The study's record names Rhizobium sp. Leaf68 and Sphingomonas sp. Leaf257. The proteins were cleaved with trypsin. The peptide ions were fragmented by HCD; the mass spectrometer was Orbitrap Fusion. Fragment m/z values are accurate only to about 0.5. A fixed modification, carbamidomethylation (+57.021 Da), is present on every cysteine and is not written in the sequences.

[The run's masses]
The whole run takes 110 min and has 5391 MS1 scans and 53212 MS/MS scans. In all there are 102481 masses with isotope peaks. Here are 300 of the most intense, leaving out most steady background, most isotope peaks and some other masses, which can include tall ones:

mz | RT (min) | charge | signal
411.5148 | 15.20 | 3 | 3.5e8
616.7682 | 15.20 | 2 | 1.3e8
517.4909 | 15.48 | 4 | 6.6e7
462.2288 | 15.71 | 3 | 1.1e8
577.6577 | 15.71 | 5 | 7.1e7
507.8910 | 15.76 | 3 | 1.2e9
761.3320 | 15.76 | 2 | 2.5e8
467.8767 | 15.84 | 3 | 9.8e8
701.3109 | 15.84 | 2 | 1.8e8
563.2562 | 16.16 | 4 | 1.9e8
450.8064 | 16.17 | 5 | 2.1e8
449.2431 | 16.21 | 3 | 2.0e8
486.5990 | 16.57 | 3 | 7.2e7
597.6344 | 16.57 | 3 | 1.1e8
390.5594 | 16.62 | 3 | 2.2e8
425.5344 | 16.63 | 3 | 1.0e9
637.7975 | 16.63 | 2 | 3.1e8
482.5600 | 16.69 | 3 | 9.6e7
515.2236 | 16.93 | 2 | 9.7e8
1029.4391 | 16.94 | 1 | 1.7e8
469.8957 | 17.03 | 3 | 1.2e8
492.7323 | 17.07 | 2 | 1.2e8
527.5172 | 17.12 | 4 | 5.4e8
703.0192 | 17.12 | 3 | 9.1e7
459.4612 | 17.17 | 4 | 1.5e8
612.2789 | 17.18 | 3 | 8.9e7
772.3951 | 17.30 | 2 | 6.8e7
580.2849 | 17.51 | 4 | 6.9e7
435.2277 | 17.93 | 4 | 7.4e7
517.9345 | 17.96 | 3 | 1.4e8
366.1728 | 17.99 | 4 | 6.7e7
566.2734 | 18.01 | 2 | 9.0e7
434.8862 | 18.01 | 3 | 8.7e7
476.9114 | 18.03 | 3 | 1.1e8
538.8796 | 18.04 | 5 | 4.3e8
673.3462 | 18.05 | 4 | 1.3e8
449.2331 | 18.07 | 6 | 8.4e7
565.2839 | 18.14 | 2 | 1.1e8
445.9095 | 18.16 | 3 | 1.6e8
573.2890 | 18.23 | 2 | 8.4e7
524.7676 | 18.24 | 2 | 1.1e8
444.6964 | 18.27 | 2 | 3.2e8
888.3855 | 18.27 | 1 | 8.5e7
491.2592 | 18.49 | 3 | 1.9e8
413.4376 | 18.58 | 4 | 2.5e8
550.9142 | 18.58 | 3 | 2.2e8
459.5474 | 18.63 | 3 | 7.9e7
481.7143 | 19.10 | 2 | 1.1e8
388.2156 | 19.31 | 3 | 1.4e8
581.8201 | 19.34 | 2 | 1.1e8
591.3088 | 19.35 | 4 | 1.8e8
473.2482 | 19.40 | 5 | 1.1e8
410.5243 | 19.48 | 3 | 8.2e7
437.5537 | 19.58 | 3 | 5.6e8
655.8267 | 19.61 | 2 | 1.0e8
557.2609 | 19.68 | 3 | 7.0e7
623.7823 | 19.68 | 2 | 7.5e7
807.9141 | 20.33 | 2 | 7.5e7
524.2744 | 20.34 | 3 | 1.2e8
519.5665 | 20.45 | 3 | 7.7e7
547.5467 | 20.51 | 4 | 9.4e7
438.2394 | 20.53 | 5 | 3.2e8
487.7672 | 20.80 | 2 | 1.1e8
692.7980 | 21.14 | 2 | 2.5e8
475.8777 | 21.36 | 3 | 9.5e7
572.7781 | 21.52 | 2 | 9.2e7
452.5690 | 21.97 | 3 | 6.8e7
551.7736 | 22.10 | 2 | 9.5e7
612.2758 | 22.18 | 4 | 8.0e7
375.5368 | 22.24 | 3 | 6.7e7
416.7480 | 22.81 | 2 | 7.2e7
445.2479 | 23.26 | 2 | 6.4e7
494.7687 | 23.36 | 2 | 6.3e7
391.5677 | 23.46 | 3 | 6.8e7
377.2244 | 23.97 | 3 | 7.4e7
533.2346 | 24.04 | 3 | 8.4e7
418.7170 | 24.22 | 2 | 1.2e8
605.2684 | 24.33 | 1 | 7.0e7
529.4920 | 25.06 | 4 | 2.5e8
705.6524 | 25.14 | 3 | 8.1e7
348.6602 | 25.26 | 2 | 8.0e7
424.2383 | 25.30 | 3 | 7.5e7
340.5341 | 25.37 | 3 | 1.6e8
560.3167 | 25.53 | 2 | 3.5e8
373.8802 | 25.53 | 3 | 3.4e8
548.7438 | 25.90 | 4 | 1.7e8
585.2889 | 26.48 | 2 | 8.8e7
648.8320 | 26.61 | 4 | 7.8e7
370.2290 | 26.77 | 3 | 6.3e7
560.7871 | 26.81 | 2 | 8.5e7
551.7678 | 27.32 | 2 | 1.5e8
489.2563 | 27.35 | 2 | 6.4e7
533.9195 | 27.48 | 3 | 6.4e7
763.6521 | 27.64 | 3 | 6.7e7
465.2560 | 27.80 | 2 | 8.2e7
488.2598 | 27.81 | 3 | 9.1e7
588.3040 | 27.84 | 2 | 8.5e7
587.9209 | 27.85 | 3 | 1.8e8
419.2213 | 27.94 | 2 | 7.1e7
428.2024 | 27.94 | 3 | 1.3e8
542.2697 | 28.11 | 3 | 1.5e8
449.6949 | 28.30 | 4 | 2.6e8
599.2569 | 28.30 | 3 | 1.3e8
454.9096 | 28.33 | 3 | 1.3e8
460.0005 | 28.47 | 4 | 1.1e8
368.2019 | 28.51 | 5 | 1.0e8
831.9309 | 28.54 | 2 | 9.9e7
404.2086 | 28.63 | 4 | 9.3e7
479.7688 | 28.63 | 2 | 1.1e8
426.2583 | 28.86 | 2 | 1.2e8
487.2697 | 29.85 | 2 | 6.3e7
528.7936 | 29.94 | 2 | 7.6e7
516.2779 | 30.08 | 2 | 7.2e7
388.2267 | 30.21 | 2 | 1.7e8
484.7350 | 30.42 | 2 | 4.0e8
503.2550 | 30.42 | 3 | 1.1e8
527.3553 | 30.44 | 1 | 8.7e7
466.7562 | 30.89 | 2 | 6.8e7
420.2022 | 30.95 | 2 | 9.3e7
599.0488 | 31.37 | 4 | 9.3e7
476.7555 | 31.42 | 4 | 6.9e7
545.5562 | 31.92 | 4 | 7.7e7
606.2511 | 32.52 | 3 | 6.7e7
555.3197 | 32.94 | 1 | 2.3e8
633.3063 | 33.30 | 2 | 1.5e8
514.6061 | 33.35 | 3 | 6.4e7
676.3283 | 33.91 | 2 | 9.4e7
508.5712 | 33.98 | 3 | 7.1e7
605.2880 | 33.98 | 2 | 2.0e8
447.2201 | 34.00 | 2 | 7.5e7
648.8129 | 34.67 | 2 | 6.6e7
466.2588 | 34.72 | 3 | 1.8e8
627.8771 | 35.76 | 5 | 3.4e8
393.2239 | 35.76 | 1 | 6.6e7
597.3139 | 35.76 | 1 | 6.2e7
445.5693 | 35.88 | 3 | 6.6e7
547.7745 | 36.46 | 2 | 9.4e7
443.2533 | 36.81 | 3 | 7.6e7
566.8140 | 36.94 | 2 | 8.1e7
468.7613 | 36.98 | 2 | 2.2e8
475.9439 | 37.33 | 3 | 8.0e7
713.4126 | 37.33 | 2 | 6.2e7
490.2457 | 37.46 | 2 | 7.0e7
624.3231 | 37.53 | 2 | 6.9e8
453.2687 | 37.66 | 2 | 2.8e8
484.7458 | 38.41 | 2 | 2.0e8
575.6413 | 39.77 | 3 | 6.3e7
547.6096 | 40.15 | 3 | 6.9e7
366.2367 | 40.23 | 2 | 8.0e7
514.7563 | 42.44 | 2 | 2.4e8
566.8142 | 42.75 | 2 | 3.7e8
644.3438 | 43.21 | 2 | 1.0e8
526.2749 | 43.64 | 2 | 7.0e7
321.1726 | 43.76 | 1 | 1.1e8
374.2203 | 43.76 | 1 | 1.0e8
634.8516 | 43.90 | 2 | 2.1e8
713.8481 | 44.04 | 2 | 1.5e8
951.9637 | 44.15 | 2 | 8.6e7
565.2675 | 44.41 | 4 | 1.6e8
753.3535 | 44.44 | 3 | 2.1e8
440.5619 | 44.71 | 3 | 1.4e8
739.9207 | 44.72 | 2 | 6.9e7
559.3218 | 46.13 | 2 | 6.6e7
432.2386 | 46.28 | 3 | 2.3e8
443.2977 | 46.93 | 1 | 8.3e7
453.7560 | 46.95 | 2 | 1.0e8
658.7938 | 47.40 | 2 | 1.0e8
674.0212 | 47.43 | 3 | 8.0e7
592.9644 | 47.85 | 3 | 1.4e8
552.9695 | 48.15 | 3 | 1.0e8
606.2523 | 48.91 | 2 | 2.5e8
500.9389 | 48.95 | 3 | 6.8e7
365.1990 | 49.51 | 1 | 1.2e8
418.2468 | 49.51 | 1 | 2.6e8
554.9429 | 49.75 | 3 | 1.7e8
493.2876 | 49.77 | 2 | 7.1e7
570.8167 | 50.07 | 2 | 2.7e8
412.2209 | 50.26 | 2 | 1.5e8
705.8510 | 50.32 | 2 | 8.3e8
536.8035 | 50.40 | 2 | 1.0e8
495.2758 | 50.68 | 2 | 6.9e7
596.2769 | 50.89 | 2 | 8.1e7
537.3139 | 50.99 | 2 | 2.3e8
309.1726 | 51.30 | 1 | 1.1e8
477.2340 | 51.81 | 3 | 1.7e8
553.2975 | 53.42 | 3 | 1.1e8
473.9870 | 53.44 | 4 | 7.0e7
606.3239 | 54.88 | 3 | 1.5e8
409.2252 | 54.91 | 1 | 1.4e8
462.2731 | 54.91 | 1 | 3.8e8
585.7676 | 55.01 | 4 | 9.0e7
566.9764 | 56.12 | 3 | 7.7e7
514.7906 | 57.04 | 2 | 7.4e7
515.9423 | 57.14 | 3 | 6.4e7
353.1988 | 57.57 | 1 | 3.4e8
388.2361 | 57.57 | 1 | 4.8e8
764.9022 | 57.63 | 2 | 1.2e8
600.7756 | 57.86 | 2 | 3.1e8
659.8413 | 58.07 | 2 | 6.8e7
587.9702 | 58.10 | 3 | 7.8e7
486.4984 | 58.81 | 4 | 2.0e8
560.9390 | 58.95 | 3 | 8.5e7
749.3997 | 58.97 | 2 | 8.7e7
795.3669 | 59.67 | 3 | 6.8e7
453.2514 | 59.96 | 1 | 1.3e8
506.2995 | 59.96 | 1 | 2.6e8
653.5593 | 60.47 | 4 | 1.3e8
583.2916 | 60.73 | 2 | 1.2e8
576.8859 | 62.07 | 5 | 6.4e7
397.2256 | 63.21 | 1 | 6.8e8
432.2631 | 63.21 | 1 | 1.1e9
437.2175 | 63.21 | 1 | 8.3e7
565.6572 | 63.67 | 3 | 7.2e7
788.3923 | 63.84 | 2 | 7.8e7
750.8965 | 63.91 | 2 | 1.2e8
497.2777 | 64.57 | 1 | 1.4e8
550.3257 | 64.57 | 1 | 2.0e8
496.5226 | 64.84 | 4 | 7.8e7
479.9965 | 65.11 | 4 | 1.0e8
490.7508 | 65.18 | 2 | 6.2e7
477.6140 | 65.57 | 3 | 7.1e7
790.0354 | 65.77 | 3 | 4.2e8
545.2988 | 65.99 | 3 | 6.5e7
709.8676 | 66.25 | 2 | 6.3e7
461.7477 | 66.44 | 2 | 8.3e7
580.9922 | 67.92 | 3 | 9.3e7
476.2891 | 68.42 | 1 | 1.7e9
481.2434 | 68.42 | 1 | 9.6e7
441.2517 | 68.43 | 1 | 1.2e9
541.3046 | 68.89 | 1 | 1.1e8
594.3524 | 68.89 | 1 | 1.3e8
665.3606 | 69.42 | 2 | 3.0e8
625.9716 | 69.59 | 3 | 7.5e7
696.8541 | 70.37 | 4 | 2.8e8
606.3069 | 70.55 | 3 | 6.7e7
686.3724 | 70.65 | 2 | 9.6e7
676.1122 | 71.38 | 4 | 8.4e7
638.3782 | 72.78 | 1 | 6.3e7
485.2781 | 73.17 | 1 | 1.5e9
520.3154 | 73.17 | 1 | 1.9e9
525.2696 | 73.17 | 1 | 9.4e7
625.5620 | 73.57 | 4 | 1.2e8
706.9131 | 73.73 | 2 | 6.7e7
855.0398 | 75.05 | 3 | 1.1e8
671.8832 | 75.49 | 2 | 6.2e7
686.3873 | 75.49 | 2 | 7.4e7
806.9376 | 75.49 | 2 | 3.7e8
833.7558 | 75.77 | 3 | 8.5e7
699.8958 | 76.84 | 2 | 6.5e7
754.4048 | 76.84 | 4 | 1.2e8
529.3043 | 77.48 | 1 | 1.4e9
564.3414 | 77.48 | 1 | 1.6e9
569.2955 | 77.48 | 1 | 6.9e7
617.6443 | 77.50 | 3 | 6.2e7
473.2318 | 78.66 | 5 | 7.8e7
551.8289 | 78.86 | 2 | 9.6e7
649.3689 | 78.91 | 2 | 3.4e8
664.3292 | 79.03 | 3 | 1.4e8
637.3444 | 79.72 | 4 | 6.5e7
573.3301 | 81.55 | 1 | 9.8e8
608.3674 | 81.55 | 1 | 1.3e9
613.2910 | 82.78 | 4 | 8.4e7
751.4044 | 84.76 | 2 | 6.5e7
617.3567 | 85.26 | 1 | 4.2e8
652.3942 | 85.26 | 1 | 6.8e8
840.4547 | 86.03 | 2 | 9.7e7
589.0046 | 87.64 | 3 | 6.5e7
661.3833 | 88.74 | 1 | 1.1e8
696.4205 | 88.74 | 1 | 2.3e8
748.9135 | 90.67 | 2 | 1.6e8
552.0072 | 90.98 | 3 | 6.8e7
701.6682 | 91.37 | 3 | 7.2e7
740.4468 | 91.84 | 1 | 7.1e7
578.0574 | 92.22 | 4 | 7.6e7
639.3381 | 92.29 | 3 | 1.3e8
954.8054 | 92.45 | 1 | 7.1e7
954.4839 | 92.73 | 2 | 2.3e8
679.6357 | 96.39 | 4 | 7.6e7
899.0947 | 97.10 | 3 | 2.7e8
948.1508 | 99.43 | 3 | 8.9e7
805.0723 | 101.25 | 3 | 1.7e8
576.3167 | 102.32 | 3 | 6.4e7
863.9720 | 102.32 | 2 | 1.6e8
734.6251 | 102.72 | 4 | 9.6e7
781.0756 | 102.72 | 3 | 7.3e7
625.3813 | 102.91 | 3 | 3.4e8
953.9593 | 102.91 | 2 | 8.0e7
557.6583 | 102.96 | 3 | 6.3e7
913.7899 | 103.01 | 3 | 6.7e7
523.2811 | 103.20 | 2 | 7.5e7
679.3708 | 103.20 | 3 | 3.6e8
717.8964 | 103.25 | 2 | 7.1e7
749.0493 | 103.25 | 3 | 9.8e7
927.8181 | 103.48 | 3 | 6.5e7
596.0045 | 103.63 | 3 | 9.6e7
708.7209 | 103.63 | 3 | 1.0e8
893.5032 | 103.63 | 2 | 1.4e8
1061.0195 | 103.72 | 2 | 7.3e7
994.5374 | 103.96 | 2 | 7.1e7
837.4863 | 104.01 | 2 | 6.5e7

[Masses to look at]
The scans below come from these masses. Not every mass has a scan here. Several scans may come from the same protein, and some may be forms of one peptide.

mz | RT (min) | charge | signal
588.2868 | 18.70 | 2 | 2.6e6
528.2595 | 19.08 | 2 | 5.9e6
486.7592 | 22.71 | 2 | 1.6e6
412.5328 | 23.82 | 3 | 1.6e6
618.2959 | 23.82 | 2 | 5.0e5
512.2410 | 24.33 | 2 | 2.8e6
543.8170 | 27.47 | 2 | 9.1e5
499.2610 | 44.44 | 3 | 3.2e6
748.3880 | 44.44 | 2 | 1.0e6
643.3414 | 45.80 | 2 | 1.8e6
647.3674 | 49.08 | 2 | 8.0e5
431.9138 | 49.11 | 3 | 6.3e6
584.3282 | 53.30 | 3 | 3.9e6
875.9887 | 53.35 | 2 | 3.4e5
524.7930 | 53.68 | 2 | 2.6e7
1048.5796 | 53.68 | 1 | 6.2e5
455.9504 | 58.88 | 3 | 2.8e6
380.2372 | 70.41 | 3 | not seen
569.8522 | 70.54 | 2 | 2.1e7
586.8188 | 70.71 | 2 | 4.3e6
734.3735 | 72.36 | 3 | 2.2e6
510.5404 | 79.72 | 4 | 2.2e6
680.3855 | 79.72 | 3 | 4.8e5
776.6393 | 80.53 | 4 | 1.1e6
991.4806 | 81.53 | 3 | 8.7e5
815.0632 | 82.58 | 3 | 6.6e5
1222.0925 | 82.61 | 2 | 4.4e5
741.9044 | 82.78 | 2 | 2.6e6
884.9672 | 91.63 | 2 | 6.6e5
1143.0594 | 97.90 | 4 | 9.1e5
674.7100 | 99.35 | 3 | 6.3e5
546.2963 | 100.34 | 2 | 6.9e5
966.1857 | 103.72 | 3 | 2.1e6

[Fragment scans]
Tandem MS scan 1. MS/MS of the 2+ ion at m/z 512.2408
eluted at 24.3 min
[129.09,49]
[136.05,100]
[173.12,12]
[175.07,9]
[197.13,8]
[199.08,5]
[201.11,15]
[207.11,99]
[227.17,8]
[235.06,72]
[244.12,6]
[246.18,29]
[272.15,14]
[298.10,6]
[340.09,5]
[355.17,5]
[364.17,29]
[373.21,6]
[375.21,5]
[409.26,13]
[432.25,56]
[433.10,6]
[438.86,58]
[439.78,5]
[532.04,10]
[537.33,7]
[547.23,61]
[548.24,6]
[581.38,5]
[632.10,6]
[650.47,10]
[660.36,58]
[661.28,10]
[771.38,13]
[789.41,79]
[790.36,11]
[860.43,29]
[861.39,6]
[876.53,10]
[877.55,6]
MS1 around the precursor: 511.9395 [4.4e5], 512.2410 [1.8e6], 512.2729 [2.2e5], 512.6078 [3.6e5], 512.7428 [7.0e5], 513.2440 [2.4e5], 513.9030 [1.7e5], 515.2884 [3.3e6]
Best candidate: YAELDGEAR, 99%
Peak identities:
a2 207.11
y7 789.41
b2 235.06
y5 547.23
y6 660.36
y4 432.25
y8 860.43
y2 246.18
b3 364.17
y7-H2O 771.38
y7 13C 790.36
y6 13C 661.28
y1 175.07
y5 13C 548.24
y4 13C 433.10
y8 13C 861.39
y3 375.21

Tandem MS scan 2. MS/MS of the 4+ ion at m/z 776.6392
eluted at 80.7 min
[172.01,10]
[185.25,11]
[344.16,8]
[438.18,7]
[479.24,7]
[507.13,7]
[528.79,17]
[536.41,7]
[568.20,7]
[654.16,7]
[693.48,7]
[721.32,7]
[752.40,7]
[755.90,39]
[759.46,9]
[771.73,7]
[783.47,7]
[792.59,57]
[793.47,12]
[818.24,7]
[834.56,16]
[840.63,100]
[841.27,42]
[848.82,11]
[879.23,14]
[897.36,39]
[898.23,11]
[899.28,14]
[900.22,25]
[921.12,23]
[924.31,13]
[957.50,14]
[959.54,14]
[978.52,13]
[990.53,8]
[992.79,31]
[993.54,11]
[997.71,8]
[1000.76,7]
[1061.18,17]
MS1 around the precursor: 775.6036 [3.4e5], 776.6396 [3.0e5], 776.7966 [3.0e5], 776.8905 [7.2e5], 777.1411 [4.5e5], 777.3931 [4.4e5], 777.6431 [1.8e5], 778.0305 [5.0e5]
Best candidate: NGGDAGLPTEAHWTLPGGASAGELRYPVPGR, 90%
Peak identities:
y24 3+ 840.63
y16 2+ 792.59
y26 3+ 897.36
y19 2+ 992.79
y27 3+ 921.12
y16 3+ 528.79
y20 2+ 1061.18
y18 2+ 899.28
y28 3+ 959.54
y8 957.50
y29 3+ 978.52
y17 2+ 848.82
b2 172.01
b4 344.16
b7-NH3 568.20
y8 2+ 479.24

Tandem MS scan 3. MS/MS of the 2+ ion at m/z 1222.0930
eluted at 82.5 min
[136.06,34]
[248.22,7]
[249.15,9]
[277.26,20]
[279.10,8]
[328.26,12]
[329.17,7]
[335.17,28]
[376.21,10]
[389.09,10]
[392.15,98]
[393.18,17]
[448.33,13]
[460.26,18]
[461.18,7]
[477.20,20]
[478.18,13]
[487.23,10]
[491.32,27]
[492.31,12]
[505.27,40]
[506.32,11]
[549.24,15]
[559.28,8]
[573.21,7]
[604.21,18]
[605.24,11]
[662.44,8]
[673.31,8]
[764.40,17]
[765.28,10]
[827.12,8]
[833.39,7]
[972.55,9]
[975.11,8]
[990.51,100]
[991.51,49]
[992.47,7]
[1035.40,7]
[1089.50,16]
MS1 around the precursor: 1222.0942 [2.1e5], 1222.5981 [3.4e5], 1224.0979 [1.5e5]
Best candidate: LDYLVCTDTICVPESQTLSTK, 99%
Peak identities:
y9 990.51
b3 392.15
y9 13C 991.51
b4 505.27
immonium Y 136.06
y3 335.17
a4 477.20
b5 604.21
b3 13C 393.18
y7 or b6 764.40
y10 1089.50
y5 549.24
y4 448.33
b4 13C 506.32
b4-H2O 487.23
y9-H2O 972.55
y2 248.22

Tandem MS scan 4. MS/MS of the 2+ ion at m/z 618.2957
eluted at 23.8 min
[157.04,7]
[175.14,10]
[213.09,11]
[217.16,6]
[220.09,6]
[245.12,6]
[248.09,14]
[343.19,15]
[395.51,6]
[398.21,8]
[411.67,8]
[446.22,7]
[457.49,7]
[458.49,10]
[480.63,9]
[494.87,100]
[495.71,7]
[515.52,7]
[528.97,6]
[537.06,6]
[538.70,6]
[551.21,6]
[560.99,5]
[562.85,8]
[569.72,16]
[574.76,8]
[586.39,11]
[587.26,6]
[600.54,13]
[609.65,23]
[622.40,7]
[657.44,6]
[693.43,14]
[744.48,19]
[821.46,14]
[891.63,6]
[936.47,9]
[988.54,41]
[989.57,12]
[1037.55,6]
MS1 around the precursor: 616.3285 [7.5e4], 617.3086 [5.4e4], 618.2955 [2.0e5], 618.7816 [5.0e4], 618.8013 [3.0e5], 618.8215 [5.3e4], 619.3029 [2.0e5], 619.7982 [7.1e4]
Best candidate: SCPFSAKDAPR, 99%
Peak identities:
y9 2+ 494.87
y9 988.54
y7 744.48
y3 343.19
b2 248.09
y9 13C 989.57
y5 586.39
y1 175.14
a9 936.47
y10 2+ 574.76
y8 2+ 446.22
y1-H2O 157.04
y6 657.44
a2 220.09
y8 891.63
a5 551.21

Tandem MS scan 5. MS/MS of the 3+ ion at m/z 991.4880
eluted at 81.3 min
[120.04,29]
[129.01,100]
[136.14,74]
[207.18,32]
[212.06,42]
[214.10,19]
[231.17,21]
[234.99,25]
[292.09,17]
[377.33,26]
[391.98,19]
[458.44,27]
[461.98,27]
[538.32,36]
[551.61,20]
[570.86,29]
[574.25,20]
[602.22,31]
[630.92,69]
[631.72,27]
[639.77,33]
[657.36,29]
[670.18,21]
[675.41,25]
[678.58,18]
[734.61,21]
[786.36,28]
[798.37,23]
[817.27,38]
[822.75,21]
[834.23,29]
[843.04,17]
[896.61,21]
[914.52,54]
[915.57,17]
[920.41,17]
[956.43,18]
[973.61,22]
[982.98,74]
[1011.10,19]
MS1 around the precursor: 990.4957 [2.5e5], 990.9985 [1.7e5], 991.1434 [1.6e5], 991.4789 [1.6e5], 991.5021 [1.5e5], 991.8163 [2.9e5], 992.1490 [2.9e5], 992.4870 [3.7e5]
Best candidate: unknown

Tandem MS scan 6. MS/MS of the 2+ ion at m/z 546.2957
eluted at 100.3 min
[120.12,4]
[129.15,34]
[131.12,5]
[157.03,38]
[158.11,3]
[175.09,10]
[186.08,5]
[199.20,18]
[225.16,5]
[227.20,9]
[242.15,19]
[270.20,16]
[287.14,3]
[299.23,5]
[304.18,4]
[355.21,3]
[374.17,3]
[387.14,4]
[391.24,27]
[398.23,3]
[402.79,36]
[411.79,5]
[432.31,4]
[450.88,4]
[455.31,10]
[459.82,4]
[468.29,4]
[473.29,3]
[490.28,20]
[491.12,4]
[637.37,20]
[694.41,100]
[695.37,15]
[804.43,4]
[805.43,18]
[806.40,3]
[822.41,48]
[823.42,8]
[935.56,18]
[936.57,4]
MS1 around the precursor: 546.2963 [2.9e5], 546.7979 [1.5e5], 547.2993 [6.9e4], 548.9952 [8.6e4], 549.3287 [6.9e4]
Best candidate: (carb)-LLQGFVSER, 90%
Peak identities:
y6 694.41
y7 822.41
b1 157.03
y7-H2O 2+ 402.79
a1 129.15
y3 391.24
y5 637.37
y4 490.28
a2 242.15
y7-NH3 805.43
y8 935.56
b2 270.20
y6 13C 695.37
b4 455.31
y1 175.09
y7 13C 823.42
y7 2+ 411.79
immonium F 120.12
y7-H2O 804.43
y8 2+ 468.29
y4 13C 491.12
y8 13C 936.57
y2 304.18
y7-NH3 13C 806.40
b3 398.23
y4-NH3 473.29
y3-NH3 374.17
y2-NH3 287.14

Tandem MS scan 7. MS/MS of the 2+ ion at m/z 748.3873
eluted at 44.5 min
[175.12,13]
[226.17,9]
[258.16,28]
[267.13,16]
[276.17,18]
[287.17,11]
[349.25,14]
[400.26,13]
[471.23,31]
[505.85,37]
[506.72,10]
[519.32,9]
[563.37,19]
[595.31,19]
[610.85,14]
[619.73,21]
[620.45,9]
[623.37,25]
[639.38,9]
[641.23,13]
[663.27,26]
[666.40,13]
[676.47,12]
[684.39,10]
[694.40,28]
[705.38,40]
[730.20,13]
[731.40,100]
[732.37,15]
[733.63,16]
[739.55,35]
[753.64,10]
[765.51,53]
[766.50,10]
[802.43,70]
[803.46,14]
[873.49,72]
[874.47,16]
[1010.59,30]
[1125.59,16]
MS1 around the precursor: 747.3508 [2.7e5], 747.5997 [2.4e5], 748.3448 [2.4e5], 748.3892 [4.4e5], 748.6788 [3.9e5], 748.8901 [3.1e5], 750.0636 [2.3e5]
Best candidate: SGIIDHAAPQVMTR, 99%
Peak identities:
y6 731.40
y8 873.49
y7 802.43
b8 765.51
y9 2+ 505.85
precursor-H2O 2+ 739.55
y9 1010.59
b3 258.16
b7 694.40
b6 623.37
a6 595.31
y10 2+ 563.37
y2 276.17
y8 13C 874.47
y10 1125.59
y6 13C 732.37
y7 13C 803.46
b12 2+ or y11-H2O 2+ 610.85
a7 666.40
y1 175.12
y12 2+ or b7-H2O 676.47
b8 13C 766.50

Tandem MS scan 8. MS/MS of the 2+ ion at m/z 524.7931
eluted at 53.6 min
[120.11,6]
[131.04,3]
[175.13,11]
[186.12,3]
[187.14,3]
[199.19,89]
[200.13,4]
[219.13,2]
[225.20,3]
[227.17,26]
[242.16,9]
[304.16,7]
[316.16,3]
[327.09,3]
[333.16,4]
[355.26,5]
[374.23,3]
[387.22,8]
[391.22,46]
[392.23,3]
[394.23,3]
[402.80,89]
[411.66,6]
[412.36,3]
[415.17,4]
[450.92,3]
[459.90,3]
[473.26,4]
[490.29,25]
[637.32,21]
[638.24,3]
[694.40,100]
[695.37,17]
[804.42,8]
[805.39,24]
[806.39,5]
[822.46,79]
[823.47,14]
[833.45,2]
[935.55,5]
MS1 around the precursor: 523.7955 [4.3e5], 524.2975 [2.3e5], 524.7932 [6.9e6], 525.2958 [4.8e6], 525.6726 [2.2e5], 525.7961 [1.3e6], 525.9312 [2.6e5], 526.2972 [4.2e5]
Relative to scan 6, this peptide measures about 43.01 Da lighter. Recurring here: that scan's y2, y3, y4, y5, y6, y7, y7 2+ and y8. Shifted by that mass: scan 6's b2 to 227.17, b3 to 355.26, b4 to 412.36.
Best candidate: LLQGFVSER, 99%
Peak identities:
y6 694.40
a2 199.19
y7-H2O 2+ 402.80
y7 822.46
y3 391.22
b2 227.17
y4 490.29
y7-NH3 805.39
y5 637.32
y6 13C 695.37
y7 13C 823.47
y1 175.13
y7-H2O 804.42
y2 304.16
y7 2+ 411.66
immonium F 120.11
y8 935.55
b3 355.26
y7-NH3 13C 806.39
y4-NH3 473.26
y3-NH3 374.23
y3 13C 392.23
b4-H2O 394.23
y5 13C 638.24
b4 412.36

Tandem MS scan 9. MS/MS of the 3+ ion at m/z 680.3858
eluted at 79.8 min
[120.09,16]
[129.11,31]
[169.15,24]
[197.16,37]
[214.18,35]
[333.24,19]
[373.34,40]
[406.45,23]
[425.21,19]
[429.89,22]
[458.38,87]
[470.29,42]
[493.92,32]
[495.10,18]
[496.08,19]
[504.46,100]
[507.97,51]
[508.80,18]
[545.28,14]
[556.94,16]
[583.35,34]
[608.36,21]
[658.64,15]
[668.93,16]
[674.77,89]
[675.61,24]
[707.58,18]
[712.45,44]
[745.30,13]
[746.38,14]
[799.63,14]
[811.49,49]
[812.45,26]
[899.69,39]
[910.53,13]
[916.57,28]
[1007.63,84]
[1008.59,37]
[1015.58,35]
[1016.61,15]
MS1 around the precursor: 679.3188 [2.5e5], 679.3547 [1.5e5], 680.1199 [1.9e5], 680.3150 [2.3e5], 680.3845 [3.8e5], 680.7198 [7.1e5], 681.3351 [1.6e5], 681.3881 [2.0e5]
Best candidate: QIEAALHLGVPVVELHTGR, 99%
Peak identities:
y9 2+ 504.46
precursor-H2O 3+ 674.77
b9-H2O 2+ 458.38
y9 1007.63
b10-H2O 2+ 507.97
y7 811.49
y6 712.45
y4 470.29
y17 2+ 899.69
y9 13C 1008.59
a2 or y2-H2O 214.18
y5 583.35
b9-NH3 916.57
y7 13C 812.45
y7 2+ 406.45
b6-H2O 608.36
y3 333.24
b4-NH3 425.21
y13 2+ 707.58
b7-NH3 746.38
y15 2+ 799.63
y8 910.53

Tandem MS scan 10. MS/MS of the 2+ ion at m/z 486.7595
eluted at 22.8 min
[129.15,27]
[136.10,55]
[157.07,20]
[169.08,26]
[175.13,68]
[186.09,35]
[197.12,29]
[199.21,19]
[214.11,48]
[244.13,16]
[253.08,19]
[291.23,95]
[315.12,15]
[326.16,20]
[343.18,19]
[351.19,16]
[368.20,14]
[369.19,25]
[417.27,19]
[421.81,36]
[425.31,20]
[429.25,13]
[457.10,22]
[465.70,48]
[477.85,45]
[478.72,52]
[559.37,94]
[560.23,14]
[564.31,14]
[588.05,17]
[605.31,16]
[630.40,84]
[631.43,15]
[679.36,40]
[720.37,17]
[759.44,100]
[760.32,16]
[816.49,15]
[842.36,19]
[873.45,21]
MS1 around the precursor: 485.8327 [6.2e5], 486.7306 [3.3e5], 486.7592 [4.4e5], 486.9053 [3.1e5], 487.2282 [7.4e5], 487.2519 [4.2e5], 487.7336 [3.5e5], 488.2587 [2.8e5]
Best candidate: VNEAAAIER, 98%
Peak identities:
y7 759.44
y5 559.37
y6 630.40
y1 175.13
precursor-NH3 2+ 478.72
b2 214.11
precursor-H2O 2+ 477.85
a2 186.09
b2-NH3 197.12
y8 873.45
b3-NH3 326.16
y1-H2O 157.07
b3 343.18
y3 417.27
y7 13C 760.32
y6 13C 631.43
a3 315.12
y5 13C 560.23

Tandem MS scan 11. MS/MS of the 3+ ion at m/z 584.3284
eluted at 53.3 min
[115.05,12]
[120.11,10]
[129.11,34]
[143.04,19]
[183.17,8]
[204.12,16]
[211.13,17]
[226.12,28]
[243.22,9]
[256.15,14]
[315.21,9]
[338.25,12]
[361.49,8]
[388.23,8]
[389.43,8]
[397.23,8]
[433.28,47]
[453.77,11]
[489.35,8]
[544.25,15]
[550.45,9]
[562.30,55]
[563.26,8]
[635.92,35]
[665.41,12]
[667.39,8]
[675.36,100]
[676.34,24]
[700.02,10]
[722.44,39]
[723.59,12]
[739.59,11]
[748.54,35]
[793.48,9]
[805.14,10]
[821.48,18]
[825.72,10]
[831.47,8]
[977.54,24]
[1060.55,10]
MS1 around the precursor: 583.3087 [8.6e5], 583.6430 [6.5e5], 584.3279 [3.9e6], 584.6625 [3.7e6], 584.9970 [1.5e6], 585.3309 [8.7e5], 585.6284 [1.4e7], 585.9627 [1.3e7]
Best candidate: AALPKPLGGDGVIETQGK, 99%
Peak identities:
y6 675.36
y5 562.30
y4 433.28
y15 2+ or b8 748.54
y13 2+ 635.92
y1-H2O 129.11
b11 977.54
y6 13C 676.34
b2 143.04
y2 204.12
y5-H2O 544.25
b3 256.15
a2 115.05
y6 2+ 338.25
y15-H2O 2+ 739.59
y14 2+ 700.02
y11 1060.55
y16 2+ 805.14
y3-NH3 315.21
y5 13C 563.26
y8 831.47
b11 2+ 489.35

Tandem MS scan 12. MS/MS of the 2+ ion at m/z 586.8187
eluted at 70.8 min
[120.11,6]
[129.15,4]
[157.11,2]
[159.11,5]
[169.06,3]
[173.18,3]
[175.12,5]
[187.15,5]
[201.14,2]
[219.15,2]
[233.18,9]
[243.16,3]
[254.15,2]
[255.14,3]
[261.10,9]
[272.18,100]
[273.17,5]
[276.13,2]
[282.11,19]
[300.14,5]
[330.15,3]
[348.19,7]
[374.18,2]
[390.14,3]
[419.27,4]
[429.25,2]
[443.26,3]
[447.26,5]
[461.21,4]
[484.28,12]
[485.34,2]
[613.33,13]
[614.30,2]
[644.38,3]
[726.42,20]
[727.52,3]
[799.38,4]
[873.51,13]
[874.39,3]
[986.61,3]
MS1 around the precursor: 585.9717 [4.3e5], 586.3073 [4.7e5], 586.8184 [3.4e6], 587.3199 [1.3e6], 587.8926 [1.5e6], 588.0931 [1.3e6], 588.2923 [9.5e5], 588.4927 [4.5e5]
Best candidate: VSLFIEPDPR, 99%
Peak identities:
y2 or a3 272.18
y6 726.42
b3-H2O 282.11
y7 873.51
y5 613.33
y4 484.28
immonium F 120.11
b2 187.15
b3 300.14
y1 175.12
b4 447.26
a2 159.11
a4 419.27
y2-NH3 255.14
y7 13C 874.39
b2-H2O 169.06
y6 13C 727.52
y8 986.61
b4-H2O 429.25
y5 13C 614.30
y4 13C 485.34
y1-H2O 157.11
y2-H2O 254.15

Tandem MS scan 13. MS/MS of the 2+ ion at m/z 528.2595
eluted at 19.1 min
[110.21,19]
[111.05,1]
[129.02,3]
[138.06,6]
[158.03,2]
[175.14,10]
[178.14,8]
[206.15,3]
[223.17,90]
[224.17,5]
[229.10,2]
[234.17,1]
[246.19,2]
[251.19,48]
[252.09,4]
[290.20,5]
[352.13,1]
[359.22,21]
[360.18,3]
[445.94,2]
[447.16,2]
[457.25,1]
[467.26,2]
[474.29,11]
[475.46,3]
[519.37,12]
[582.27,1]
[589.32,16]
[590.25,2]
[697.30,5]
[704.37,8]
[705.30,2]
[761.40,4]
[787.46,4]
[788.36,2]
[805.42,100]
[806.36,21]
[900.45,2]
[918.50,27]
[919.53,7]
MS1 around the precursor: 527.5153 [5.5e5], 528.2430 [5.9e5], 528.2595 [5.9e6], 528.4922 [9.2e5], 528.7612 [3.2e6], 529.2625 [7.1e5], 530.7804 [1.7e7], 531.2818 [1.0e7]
Best candidate: HITDDDIAR, 99%
Peak identities:
y7 805.42
a2 223.17
b2 251.19
y8 918.50
y7 13C 806.36
y3 359.22
y5 589.32
precursor-H2O 2+ 519.37
y4 474.29
y1 175.14
y6 704.37
y8 13C 919.53
b6 697.30
y7-H2O 787.46
y4 13C 475.46
y3 13C 360.18
b4 467.26
y5 13C 590.25
y8-H2O 900.45
y2 246.19
y6 13C 705.30
b5 582.27

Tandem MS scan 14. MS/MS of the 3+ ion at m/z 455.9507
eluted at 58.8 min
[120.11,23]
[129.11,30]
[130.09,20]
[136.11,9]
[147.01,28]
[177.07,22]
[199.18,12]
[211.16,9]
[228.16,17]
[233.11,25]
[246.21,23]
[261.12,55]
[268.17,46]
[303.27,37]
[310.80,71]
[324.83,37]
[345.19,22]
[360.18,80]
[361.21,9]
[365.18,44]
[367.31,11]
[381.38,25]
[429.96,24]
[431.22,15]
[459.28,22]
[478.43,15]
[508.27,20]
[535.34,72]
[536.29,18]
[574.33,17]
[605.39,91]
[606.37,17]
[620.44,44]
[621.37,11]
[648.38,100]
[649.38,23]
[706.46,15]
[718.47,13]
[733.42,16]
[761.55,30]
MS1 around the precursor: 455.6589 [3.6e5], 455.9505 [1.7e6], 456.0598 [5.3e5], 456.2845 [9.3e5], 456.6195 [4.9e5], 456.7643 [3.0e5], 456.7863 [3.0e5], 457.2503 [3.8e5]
Best candidate: ARHLGLLPYVVK, 99%
Peak identities:
b6 or y11 2+ 648.38
y5 605.39
y6 2+ 360.18
b5 535.34
b5 2+ 268.17
b3 365.18
y5 2+ 303.27
b6 2+ 324.83
b7 761.55
y1-H2O 129.11
y1 147.01
b7 2+ 381.38
b8 2+ 429.96
y2 246.21
y3 345.19
y4 508.27
b5 13C 536.29
b2 228.16
y5 13C 606.37
y6 718.47
b2-NH3 211.16
immonium Y 136.11

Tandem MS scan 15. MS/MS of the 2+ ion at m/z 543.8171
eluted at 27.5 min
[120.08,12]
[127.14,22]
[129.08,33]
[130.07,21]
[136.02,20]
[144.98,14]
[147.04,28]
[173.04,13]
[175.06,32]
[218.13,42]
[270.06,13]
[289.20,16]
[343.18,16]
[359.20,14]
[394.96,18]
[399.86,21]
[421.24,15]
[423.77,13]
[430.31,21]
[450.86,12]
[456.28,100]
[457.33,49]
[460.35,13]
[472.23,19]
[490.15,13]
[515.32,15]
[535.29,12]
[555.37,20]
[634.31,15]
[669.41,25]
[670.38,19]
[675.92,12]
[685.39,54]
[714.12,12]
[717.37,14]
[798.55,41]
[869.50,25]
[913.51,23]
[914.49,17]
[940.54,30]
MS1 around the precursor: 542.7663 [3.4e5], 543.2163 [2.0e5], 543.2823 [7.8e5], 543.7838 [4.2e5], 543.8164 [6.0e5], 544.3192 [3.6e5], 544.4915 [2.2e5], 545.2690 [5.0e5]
Best candidate: RLSDAAALAAK, 99%
Peak identities:
y5-NH3 456.28
b7 685.39
y2 218.13
b8 798.55
a1 129.08
b10 940.54
y1 147.04
b9 869.50
y10-NH3 913.51
b8 2+ 399.86
b4 472.23
y10-NH3 13C 914.49
y3 289.20
b7 2+ 343.18
a5 515.32
b2 270.06

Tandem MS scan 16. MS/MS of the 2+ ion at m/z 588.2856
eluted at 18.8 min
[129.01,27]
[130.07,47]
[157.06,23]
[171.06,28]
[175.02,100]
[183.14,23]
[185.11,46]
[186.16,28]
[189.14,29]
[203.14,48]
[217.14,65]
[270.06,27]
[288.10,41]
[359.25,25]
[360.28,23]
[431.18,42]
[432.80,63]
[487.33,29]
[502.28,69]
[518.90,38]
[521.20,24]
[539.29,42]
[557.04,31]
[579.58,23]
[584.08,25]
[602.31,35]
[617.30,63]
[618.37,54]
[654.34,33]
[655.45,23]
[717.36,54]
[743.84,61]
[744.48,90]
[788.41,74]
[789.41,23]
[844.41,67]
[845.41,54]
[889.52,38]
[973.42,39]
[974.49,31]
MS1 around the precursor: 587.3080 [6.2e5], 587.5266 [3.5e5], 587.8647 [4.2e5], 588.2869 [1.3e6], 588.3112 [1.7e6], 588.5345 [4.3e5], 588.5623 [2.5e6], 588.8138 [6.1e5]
Best candidate: TTEGGLDAAGQR, 98%
Peak identities:
y1 or a2 175.02
y5 502.28
y9 844.41
y6 617.30
b2 203.14
b2-H2O 185.11
y4 431.18
y10 973.42
y10 2+ 487.33
y1-H2O 157.06
precursor-H2O 2+ 579.58

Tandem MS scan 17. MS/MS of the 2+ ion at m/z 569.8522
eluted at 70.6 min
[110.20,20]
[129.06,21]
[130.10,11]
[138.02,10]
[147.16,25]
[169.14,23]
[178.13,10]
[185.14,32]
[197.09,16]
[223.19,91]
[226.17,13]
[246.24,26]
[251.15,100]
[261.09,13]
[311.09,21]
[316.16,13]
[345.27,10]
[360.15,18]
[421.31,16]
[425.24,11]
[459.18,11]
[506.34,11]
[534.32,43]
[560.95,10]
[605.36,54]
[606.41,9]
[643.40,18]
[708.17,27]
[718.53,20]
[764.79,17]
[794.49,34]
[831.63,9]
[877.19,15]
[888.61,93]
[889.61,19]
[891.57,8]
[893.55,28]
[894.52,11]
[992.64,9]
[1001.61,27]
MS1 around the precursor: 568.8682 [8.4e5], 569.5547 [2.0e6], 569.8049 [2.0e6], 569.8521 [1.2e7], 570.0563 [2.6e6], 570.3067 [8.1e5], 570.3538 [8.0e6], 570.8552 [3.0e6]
Against scan 14, the neutral mass is about 227.14 Da lighter. The peaks in common include that scan's y1, y2, y3, y5 and y6. Shifted by that mass: that scan's b7 to 534.32 (b5 here).
Best candidate: HLGLLPYVVK, 99%
Peak identities:
b2 251.15
y8 888.61
a2 223.19
y5 605.36
b5 534.32
b7 794.49
b8 893.55
y9 1001.61
y2 246.24
y1 147.16
y1-H2O 129.06
y6 718.53
y8 13C 889.61
b4 421.31
a5 506.34
b8 13C 894.52
precursor-H2O 2+ 560.95
y3 345.27
y7 831.63
b9 992.64
y5 13C 606.41

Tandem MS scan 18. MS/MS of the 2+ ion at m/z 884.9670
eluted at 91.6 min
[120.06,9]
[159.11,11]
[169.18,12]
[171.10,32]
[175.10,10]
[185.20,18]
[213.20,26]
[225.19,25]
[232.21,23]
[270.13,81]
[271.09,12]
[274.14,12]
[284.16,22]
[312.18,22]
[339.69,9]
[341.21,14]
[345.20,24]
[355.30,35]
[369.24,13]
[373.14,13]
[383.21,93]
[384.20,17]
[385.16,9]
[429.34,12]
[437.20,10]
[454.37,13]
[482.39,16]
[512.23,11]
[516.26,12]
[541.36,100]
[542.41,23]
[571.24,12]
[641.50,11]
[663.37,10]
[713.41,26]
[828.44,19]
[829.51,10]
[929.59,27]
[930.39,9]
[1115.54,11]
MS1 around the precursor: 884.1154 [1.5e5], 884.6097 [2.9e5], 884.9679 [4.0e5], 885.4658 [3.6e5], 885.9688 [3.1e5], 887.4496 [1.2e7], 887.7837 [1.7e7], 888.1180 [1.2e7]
Best candidate: VAVLVGDWTDGDPVLGR, 99%
Peak identities:
y5 541.36
b4 383.21
b3 270.13
a4 355.30
b2 171.10
y9 929.59
y7 713.41
y3 345.20
y2 232.21
y5 13C 542.41
y8 828.44
b4 13C 384.20
b5 482.39
a5 454.37
y10 1115.54
immonium W 159.11
y8 13C 829.51
y1 175.10

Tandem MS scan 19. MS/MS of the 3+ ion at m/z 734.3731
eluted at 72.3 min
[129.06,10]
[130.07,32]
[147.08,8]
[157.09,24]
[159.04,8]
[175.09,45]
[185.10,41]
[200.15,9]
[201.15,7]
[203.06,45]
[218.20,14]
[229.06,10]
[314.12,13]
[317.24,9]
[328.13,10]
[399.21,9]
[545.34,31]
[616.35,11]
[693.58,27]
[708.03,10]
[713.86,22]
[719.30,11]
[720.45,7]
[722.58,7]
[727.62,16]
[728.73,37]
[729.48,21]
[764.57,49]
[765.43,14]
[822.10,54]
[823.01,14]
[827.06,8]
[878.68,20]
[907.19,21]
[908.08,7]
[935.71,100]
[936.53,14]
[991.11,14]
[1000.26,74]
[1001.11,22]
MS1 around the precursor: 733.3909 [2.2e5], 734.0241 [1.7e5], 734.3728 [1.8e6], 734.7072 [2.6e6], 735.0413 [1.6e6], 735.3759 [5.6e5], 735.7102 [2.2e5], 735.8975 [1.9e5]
Best candidate: TTEGGLDAAGQREWLAPMVAK, 99%
Peak identities:
y18 2+ 935.71
y19 2+ 1000.26
y15 2+ 822.10
y14 2+ 764.57
a2 175.09
b2 203.06
b2-H2O 185.10
y1-NH3 130.07
y5 545.34
y12 2+ 693.58
y17 2+ 907.19
y7 729.48
y16 2+ 878.68
y2 218.20
y19-H2O 2+ 991.11
b3-H2O 314.12
y6 616.35
y1-H2O 129.06
y2-H2O 200.15
y3 317.24
y1 147.08

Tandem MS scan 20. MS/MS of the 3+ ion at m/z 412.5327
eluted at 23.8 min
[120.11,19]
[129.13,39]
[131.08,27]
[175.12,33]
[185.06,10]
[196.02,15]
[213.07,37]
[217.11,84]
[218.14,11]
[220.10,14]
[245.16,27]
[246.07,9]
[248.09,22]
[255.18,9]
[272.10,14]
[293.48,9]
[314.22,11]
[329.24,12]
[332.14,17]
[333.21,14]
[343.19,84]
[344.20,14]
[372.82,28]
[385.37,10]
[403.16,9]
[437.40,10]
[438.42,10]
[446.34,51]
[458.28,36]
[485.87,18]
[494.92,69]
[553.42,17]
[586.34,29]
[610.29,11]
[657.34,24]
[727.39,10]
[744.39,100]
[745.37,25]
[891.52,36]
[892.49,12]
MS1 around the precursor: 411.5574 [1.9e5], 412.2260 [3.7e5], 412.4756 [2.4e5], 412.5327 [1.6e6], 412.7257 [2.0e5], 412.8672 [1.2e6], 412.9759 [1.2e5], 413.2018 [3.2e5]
The same neutral mass as scan 4, in a different charge state and at about the same time. Recurring here: that scan's y1, y3, y5, y6, y7, y8, y8 2+ and y9 2+.
Best candidate: SCPFSAKDAPR, 99%
Peak identities:
y7 744.39
y3 343.19
y9 2+ 494.92
y8 2+ 446.34
y8 891.52
y4 458.28
y1 175.12
y5 586.34
y7 2+ 372.82
y7 13C 745.37
y6 657.34
b2 248.09
immonium F 120.11
y9-H2O 2+ 485.87
y2 272.10
a2 or y6 3+ 220.10
y8 13C 892.49
y6 2+ 329.24
y8-H2O 2+ 437.40
y7-NH3 727.39
y2-NH3 255.18

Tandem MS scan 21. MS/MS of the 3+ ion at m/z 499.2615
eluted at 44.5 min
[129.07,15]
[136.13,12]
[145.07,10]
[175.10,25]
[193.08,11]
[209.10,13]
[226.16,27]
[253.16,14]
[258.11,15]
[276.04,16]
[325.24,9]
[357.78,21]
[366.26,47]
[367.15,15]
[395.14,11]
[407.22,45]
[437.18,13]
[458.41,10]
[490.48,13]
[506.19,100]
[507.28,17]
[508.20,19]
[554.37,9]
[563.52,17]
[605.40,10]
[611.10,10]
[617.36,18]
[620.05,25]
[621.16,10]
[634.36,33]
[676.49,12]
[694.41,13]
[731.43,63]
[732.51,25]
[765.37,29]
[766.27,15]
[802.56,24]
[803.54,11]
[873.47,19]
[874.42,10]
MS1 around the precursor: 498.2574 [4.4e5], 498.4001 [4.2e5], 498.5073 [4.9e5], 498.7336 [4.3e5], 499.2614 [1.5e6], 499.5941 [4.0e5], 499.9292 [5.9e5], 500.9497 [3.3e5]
Same neutral mass as scan 7, at another charge and at about the same time. Recurring here: that scan's b7, b8, y1, y2, y6, y7, y8 and y10 2+.
Best candidate: SGIIDHAAPQVMTR, 99%
Peak identities:
y4 506.19
y6 731.43
y6 2+ 366.26
y3 407.22
y5 634.36
b8 765.37
y11 2+ 620.05
y1 175.10
y6 13C 732.51
y7 802.56
y8 873.47
y4 13C 507.28
y10 2+ 563.52
y2 276.04
b8 13C 766.27
b3 258.11
b7 694.41
y8 2+ 437.18
y12 2+ 676.49
y7 13C 803.54
y8 13C 874.42
b12 2+ or y11-H2O 2+ 611.10
b2 145.07
b6-H2O 605.40
y10-H2O 2+ 554.37

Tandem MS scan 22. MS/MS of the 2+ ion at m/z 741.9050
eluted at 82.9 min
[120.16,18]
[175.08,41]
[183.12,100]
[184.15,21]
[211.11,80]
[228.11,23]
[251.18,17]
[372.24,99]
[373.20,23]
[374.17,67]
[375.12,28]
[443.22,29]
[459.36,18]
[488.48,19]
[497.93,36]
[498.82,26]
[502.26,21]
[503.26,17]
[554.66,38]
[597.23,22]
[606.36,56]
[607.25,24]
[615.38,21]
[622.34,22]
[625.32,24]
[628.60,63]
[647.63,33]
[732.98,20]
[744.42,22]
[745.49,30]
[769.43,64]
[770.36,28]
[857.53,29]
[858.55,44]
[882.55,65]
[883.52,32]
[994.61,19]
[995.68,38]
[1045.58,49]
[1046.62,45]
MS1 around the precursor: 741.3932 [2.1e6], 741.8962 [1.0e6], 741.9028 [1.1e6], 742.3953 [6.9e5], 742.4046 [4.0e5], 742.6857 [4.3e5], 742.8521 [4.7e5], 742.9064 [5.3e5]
Best candidate: AGVPLYLYYAPGAK, 99%
Peak identities:
y4 372.24
y8 882.55
y7 769.43
y11 2+ 628.60
y6 606.36
y9 1045.58
y8 13C 883.52
y5 443.22
y7 13C 770.36
y6 13C 607.25
b3 228.11
y4 13C 373.20
precursor-H2O 2+ 732.98

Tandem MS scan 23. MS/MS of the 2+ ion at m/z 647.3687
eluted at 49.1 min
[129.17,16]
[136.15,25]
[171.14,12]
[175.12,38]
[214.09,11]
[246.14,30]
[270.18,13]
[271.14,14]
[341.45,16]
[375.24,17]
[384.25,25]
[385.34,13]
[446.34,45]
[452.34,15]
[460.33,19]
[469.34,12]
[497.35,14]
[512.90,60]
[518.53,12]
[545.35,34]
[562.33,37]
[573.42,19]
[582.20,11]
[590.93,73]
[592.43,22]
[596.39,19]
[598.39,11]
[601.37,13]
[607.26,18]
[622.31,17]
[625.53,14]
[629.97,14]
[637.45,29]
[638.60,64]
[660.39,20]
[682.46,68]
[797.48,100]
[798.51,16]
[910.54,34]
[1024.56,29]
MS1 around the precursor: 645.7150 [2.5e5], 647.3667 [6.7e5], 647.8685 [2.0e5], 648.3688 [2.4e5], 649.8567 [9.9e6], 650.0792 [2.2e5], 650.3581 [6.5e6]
Best candidate: LGVNIDHVATVR, 99%
Peak identities:
y7 797.48
y11 2+ 590.93
y6 682.46
precursor-H2O 2+ 638.60
y9 2+ 512.90
y4 446.34
y1 175.12
y10 2+ 562.33
y8 910.54
y5 545.35
y9 1024.56
b4 384.25
b9 2+ 460.33
y3 375.24
y7 13C 798.51
b5 497.35
b3 270.18
b2 171.14
a5 469.34

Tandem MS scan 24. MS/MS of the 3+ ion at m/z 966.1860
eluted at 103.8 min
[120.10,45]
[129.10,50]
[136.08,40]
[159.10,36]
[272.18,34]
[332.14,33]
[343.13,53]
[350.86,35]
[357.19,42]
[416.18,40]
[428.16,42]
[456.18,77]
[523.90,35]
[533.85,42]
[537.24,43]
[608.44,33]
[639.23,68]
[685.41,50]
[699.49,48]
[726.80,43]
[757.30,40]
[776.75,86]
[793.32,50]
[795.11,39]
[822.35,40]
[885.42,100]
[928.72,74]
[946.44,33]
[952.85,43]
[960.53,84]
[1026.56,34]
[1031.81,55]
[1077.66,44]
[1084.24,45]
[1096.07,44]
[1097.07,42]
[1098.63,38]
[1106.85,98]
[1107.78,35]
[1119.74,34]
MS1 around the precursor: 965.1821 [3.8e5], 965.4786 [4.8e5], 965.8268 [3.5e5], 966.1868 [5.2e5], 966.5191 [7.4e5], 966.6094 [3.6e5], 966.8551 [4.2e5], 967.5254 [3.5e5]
Best candidate: unknown

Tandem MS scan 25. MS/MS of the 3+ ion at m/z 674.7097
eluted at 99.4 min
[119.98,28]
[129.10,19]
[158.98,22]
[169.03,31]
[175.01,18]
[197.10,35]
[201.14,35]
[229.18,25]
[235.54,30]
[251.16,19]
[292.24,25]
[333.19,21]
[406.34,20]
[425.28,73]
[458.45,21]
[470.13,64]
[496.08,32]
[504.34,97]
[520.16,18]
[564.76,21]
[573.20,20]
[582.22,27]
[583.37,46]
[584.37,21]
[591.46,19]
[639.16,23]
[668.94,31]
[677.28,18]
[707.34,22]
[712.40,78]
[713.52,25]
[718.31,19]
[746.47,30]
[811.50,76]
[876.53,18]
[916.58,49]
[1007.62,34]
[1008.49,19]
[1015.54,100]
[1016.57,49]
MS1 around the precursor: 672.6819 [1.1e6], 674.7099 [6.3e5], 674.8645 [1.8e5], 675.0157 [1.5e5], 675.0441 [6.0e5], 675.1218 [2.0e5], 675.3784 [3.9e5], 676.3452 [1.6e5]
Against scan 9, this peptide measures about 17.03 Da lighter. The peaks in common include that scan's y4, y5, y6, y7, y7 2+, y9, y9 2+ and y13 2+.
Best candidate: (pyro)-QIEAALHLGVPVVELHTGR, 99%
Peak identities:
b10 1015.54
y9 2+ 504.34
y6 712.40
y7 811.50
b4 425.28
y4 470.13
b9 916.58
b10 13C 1016.57
y5 583.37
a2 197.10
y9 1007.62
precursor-H2O 3+ 668.94
b7 746.47
y11 2+ 582.22
y6 13C 713.52
y5 2+ 292.24
y12 2+ 639.16
y13 2+ 707.34
y3 333.19
y5 13C 584.37
y7 2+ 406.34
y9 13C 1008.49
y1 175.01

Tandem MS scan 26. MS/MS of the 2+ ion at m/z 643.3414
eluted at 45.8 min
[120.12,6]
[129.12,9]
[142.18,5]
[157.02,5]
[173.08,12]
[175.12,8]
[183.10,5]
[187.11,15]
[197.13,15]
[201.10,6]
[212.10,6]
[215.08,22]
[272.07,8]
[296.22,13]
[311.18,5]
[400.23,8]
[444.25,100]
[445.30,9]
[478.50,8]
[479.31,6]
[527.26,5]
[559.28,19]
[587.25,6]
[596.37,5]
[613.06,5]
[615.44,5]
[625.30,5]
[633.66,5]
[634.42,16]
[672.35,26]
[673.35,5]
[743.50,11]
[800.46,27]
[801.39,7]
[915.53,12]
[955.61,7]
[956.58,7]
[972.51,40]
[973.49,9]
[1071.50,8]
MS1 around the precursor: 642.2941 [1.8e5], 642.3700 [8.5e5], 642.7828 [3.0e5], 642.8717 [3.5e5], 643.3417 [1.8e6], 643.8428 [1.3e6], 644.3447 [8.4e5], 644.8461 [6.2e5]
Best candidate: LTVGDGAIDPATR, 99%
Peak identities:
y4 444.25
y10 972.51
y8 800.46
y6 672.35
b2 215.08
y5 559.28
precursor-H2O 2+ 634.42
b2-H2O 197.13
a2 187.11
b3-H2O 296.22
y9 915.53
y7 743.50
y4 13C 445.30
y10 13C 973.49
y1 175.12
y11 1071.50
y8 13C 801.39
y12 2+ 587.25
y11-H2O 2+ 527.26
y6 13C 673.35
b7-H2O 596.37
y1-H2O 157.02

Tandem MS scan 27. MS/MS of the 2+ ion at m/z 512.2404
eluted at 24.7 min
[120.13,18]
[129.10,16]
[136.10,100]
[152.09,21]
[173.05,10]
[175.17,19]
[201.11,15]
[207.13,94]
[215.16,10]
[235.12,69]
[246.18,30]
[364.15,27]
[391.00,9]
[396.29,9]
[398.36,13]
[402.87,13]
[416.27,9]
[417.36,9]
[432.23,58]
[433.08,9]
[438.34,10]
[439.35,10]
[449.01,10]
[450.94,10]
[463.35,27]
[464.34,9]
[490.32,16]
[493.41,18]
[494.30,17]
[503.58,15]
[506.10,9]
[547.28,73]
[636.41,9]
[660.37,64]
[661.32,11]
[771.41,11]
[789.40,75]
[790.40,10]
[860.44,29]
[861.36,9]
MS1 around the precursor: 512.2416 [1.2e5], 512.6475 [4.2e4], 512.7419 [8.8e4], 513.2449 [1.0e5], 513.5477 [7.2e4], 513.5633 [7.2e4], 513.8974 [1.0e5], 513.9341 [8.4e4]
The same precursor as scan 1 and at about the same time. Recurring here: scan 1's b3, y1, y2, y4, y5, y6, y7 and y8.
Best candidate: YAELDGEAR, 99%
Peak identities:
a2 207.13
y7 789.40
y5 547.28
b2 235.12
y6 660.37
y4 432.23
y2 246.18
y8 860.44
b3 364.15
y1 175.17
y6 13C 661.32
y7-H2O 771.41
y7 13C 790.40
y4 13C 433.08
y8 13C 861.36

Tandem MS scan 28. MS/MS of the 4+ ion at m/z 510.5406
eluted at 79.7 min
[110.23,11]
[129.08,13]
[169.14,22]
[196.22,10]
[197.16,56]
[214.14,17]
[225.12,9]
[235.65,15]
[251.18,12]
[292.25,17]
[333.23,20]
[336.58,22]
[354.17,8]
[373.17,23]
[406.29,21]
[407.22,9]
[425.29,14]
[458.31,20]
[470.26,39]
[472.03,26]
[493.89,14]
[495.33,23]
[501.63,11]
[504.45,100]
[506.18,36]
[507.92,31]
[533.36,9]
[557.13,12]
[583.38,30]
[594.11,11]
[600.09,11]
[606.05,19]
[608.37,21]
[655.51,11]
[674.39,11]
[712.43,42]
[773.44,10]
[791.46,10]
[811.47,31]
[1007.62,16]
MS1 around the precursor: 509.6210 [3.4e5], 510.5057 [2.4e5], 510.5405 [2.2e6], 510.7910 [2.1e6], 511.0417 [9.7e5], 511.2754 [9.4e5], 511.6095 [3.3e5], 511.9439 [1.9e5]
The same neutral mass as scan 9, at another charge and at about the same time. The peaks in common include scan 9's y3, y4, y5, y6, y7, y7 2+, y9 and y9 2+.
Best candidate: QIEAALHLGVPVVELHTGR, 99%
Peak identities:
y9 2+ 504.45
y6 712.43
y4 470.26
precursor-H2O 4+ 506.18
y7 811.47
b10-H2O 2+ 507.92
y5 583.38
y13 3+ 472.03
b5-H2O or y9-H2O 2+ 495.33
y9 3+ 336.58
b6-H2O 608.37
y7 2+ 406.29
b9-H2O 2+ 458.31
y3 333.23
b12-H2O 2+ 606.05
y5 2+ 292.25
y2-H2O or a2 214.14
y9 1007.62
y4 2+ 235.65
b4-NH3 425.29
y16 3+ or b11-NH3 2+ 557.13
y17 3+ 600.09
immonium H 110.23
b13-H2O 2+ 655.51
y15 3+ 533.36
b2-NH3 225.12
b3-NH3 354.17

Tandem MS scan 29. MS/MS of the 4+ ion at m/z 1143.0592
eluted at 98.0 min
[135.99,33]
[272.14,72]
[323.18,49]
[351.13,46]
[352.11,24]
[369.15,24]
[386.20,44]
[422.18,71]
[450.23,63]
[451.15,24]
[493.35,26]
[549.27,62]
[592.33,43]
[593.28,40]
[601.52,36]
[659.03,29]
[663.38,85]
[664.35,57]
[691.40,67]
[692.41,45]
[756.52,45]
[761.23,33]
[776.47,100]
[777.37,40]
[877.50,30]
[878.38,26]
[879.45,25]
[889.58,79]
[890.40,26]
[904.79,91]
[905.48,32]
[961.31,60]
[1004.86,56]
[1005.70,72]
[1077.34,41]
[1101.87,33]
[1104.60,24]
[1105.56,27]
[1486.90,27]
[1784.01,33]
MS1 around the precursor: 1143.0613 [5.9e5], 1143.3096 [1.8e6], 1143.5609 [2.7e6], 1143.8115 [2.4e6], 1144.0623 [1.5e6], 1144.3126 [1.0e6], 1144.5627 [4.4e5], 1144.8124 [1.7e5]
Best candidate: unidentified

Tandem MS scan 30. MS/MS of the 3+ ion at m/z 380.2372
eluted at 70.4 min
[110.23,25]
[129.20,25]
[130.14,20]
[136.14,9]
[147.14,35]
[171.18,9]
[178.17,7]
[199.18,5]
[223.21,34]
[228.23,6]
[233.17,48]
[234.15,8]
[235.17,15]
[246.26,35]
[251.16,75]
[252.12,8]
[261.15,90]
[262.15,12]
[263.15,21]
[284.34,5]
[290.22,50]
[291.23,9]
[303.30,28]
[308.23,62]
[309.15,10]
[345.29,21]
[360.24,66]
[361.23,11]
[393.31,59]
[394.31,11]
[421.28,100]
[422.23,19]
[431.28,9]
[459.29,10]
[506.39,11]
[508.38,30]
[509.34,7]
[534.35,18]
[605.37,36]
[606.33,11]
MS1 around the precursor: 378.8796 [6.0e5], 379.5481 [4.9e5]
Same neutral mass as scan 17, at another charge and at about the same time. The peaks in common include that scan's b2, b4, b5, y1, y2, y3 and y5.
Best candidate: HLGLLPYVVK, 99%
Peak identities:
b4 421.28
b2 251.16
b3 308.23
b3-H2O 290.22
b2-H2O 233.17
y5 605.37
y1 147.14
y2 246.26
a2 223.21
y4 508.38
y5 2+ 303.30
y1-H2O 129.20
y3 345.29
b4 13C 422.23
b5 534.35
y5 13C 606.33
immonium Y 136.14
y4 13C 509.34
y2-H2O 228.23

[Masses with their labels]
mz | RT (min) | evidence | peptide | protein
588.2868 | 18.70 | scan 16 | TTEGGLDAAGQR | pdxJ
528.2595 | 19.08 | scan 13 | HITDDDIAR | pdxJ
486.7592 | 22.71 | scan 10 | VNEAAAIER | Protein-disulfide reductase DsbD family protein (A0ABU5LTS4)
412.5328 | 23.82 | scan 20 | SCPFSAKDAPR | rpsR
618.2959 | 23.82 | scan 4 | SCPFSAKDAPR | rpsR
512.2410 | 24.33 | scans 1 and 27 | YAELDGEAR | pdxJ
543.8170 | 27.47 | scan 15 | RLSDAAALAAK | pdxJ
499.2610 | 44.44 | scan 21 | SGIIDHAAPQVMTR | Protein-disulfide reductase DsbD family protein (A0ABU5LTS4)
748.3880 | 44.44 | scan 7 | SGIIDHAAPQVMTR | Protein-disulfide reductase DsbD family protein (A0ABU5LTS4)
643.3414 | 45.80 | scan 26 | LTVGDGAIDPATR | Protein-disulfide reductase DsbD family protein (A0ABU5LTS4)
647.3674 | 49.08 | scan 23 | LGVNIDHVATVR | pdxJ
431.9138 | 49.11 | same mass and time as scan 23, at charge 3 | LGVNIDHVATVR | pdxJ
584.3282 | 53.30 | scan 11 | AALPKPLGGDGVIETQGK | Protein-disulfide reductase DsbD family protein (A0ABU5LTS4)
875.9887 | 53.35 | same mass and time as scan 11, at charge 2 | AALPKPLGGDGVIETQGK | Protein-disulfide reductase DsbD family protein (A0ABU5LTS4)
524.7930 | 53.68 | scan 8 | LLQGFVSER | rpsR
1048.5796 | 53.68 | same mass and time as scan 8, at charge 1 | LLQGFVSER | rpsR
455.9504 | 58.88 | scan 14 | ARHLGLLPYVVK | rpsR
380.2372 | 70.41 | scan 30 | HLGLLPYVVK | rpsR
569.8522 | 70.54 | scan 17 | HLGLLPYVVK | rpsR
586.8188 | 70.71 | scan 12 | VSLFIEPDPR | pdxJ
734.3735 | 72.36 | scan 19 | TTEGGLDAAGQREWLAPMVAK | a variant or close relative of pdxJ
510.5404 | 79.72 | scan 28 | QIEAALHLGVPVVELHTGR | pdxJ
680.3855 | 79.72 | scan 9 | QIEAALHLGVPVVELHTGR | pdxJ
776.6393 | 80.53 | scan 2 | NGGDAGLPTEAHWTLPGGASAGELRYPVPGR | Protein-disulfide reductase DsbD family protein (A0ABU5LTS4)
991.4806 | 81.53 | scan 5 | unknown | -
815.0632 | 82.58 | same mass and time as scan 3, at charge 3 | LDYLVCTDTICVPESQTLSTK | Protein-disulfide reductase DsbD family protein (A0ABU5LTS4)
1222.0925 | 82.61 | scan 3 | LDYLVCTDTICVPESQTLSTK | Protein-disulfide reductase DsbD family protein (A0ABU5LTS4)
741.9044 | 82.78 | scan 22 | AGVPLYLYYAPGAK | Protein-disulfide reductase DsbD family protein (A0ABU5LTS4)
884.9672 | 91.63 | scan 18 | VAVLVGDWTDGDPVLGR | Protein-disulfide reductase DsbD family protein (A0ABU5LTS4)
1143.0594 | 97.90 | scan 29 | unknown | -
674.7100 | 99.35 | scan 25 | (pyro)-QIEAALHLGVPVVELHTGR | pdxJ
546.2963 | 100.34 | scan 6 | (carb)-LLQGFVSER | rpsR
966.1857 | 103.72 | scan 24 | unknown | -

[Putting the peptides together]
- Scans 1, 9, 12, 13, 15, 16, 19, 23, 25, 27 and 28: 8 peptides of Pyridoxine 5'-phosphate synthase (pdxJ, A0ABU5LV22, Sphingomonas sanguinis) or of its close relatives.
- Scans 2, 3, 7, 10, 11, 18, 21, 22 and 26: 8 peptides of Protein-disulfide reductase DsbD family protein (N4G62_14935, A0ABU5LTS4, Sphingomonas sanguinis). These scans cover residues 61-91, 130-163, 171-188, 212-225, 590-598, 610-626 and 634-647 of its 666 residues.
- Scans 4, 6, 8, 14, 17, 20 and 30: 4 peptides of Small ribosomal subunit protein bS18 (rpsR, A0A147I7C6, Sphingomonas sanguinis). These scans cover residues 11-21, 29-37 and 63-74 of its 74 residues.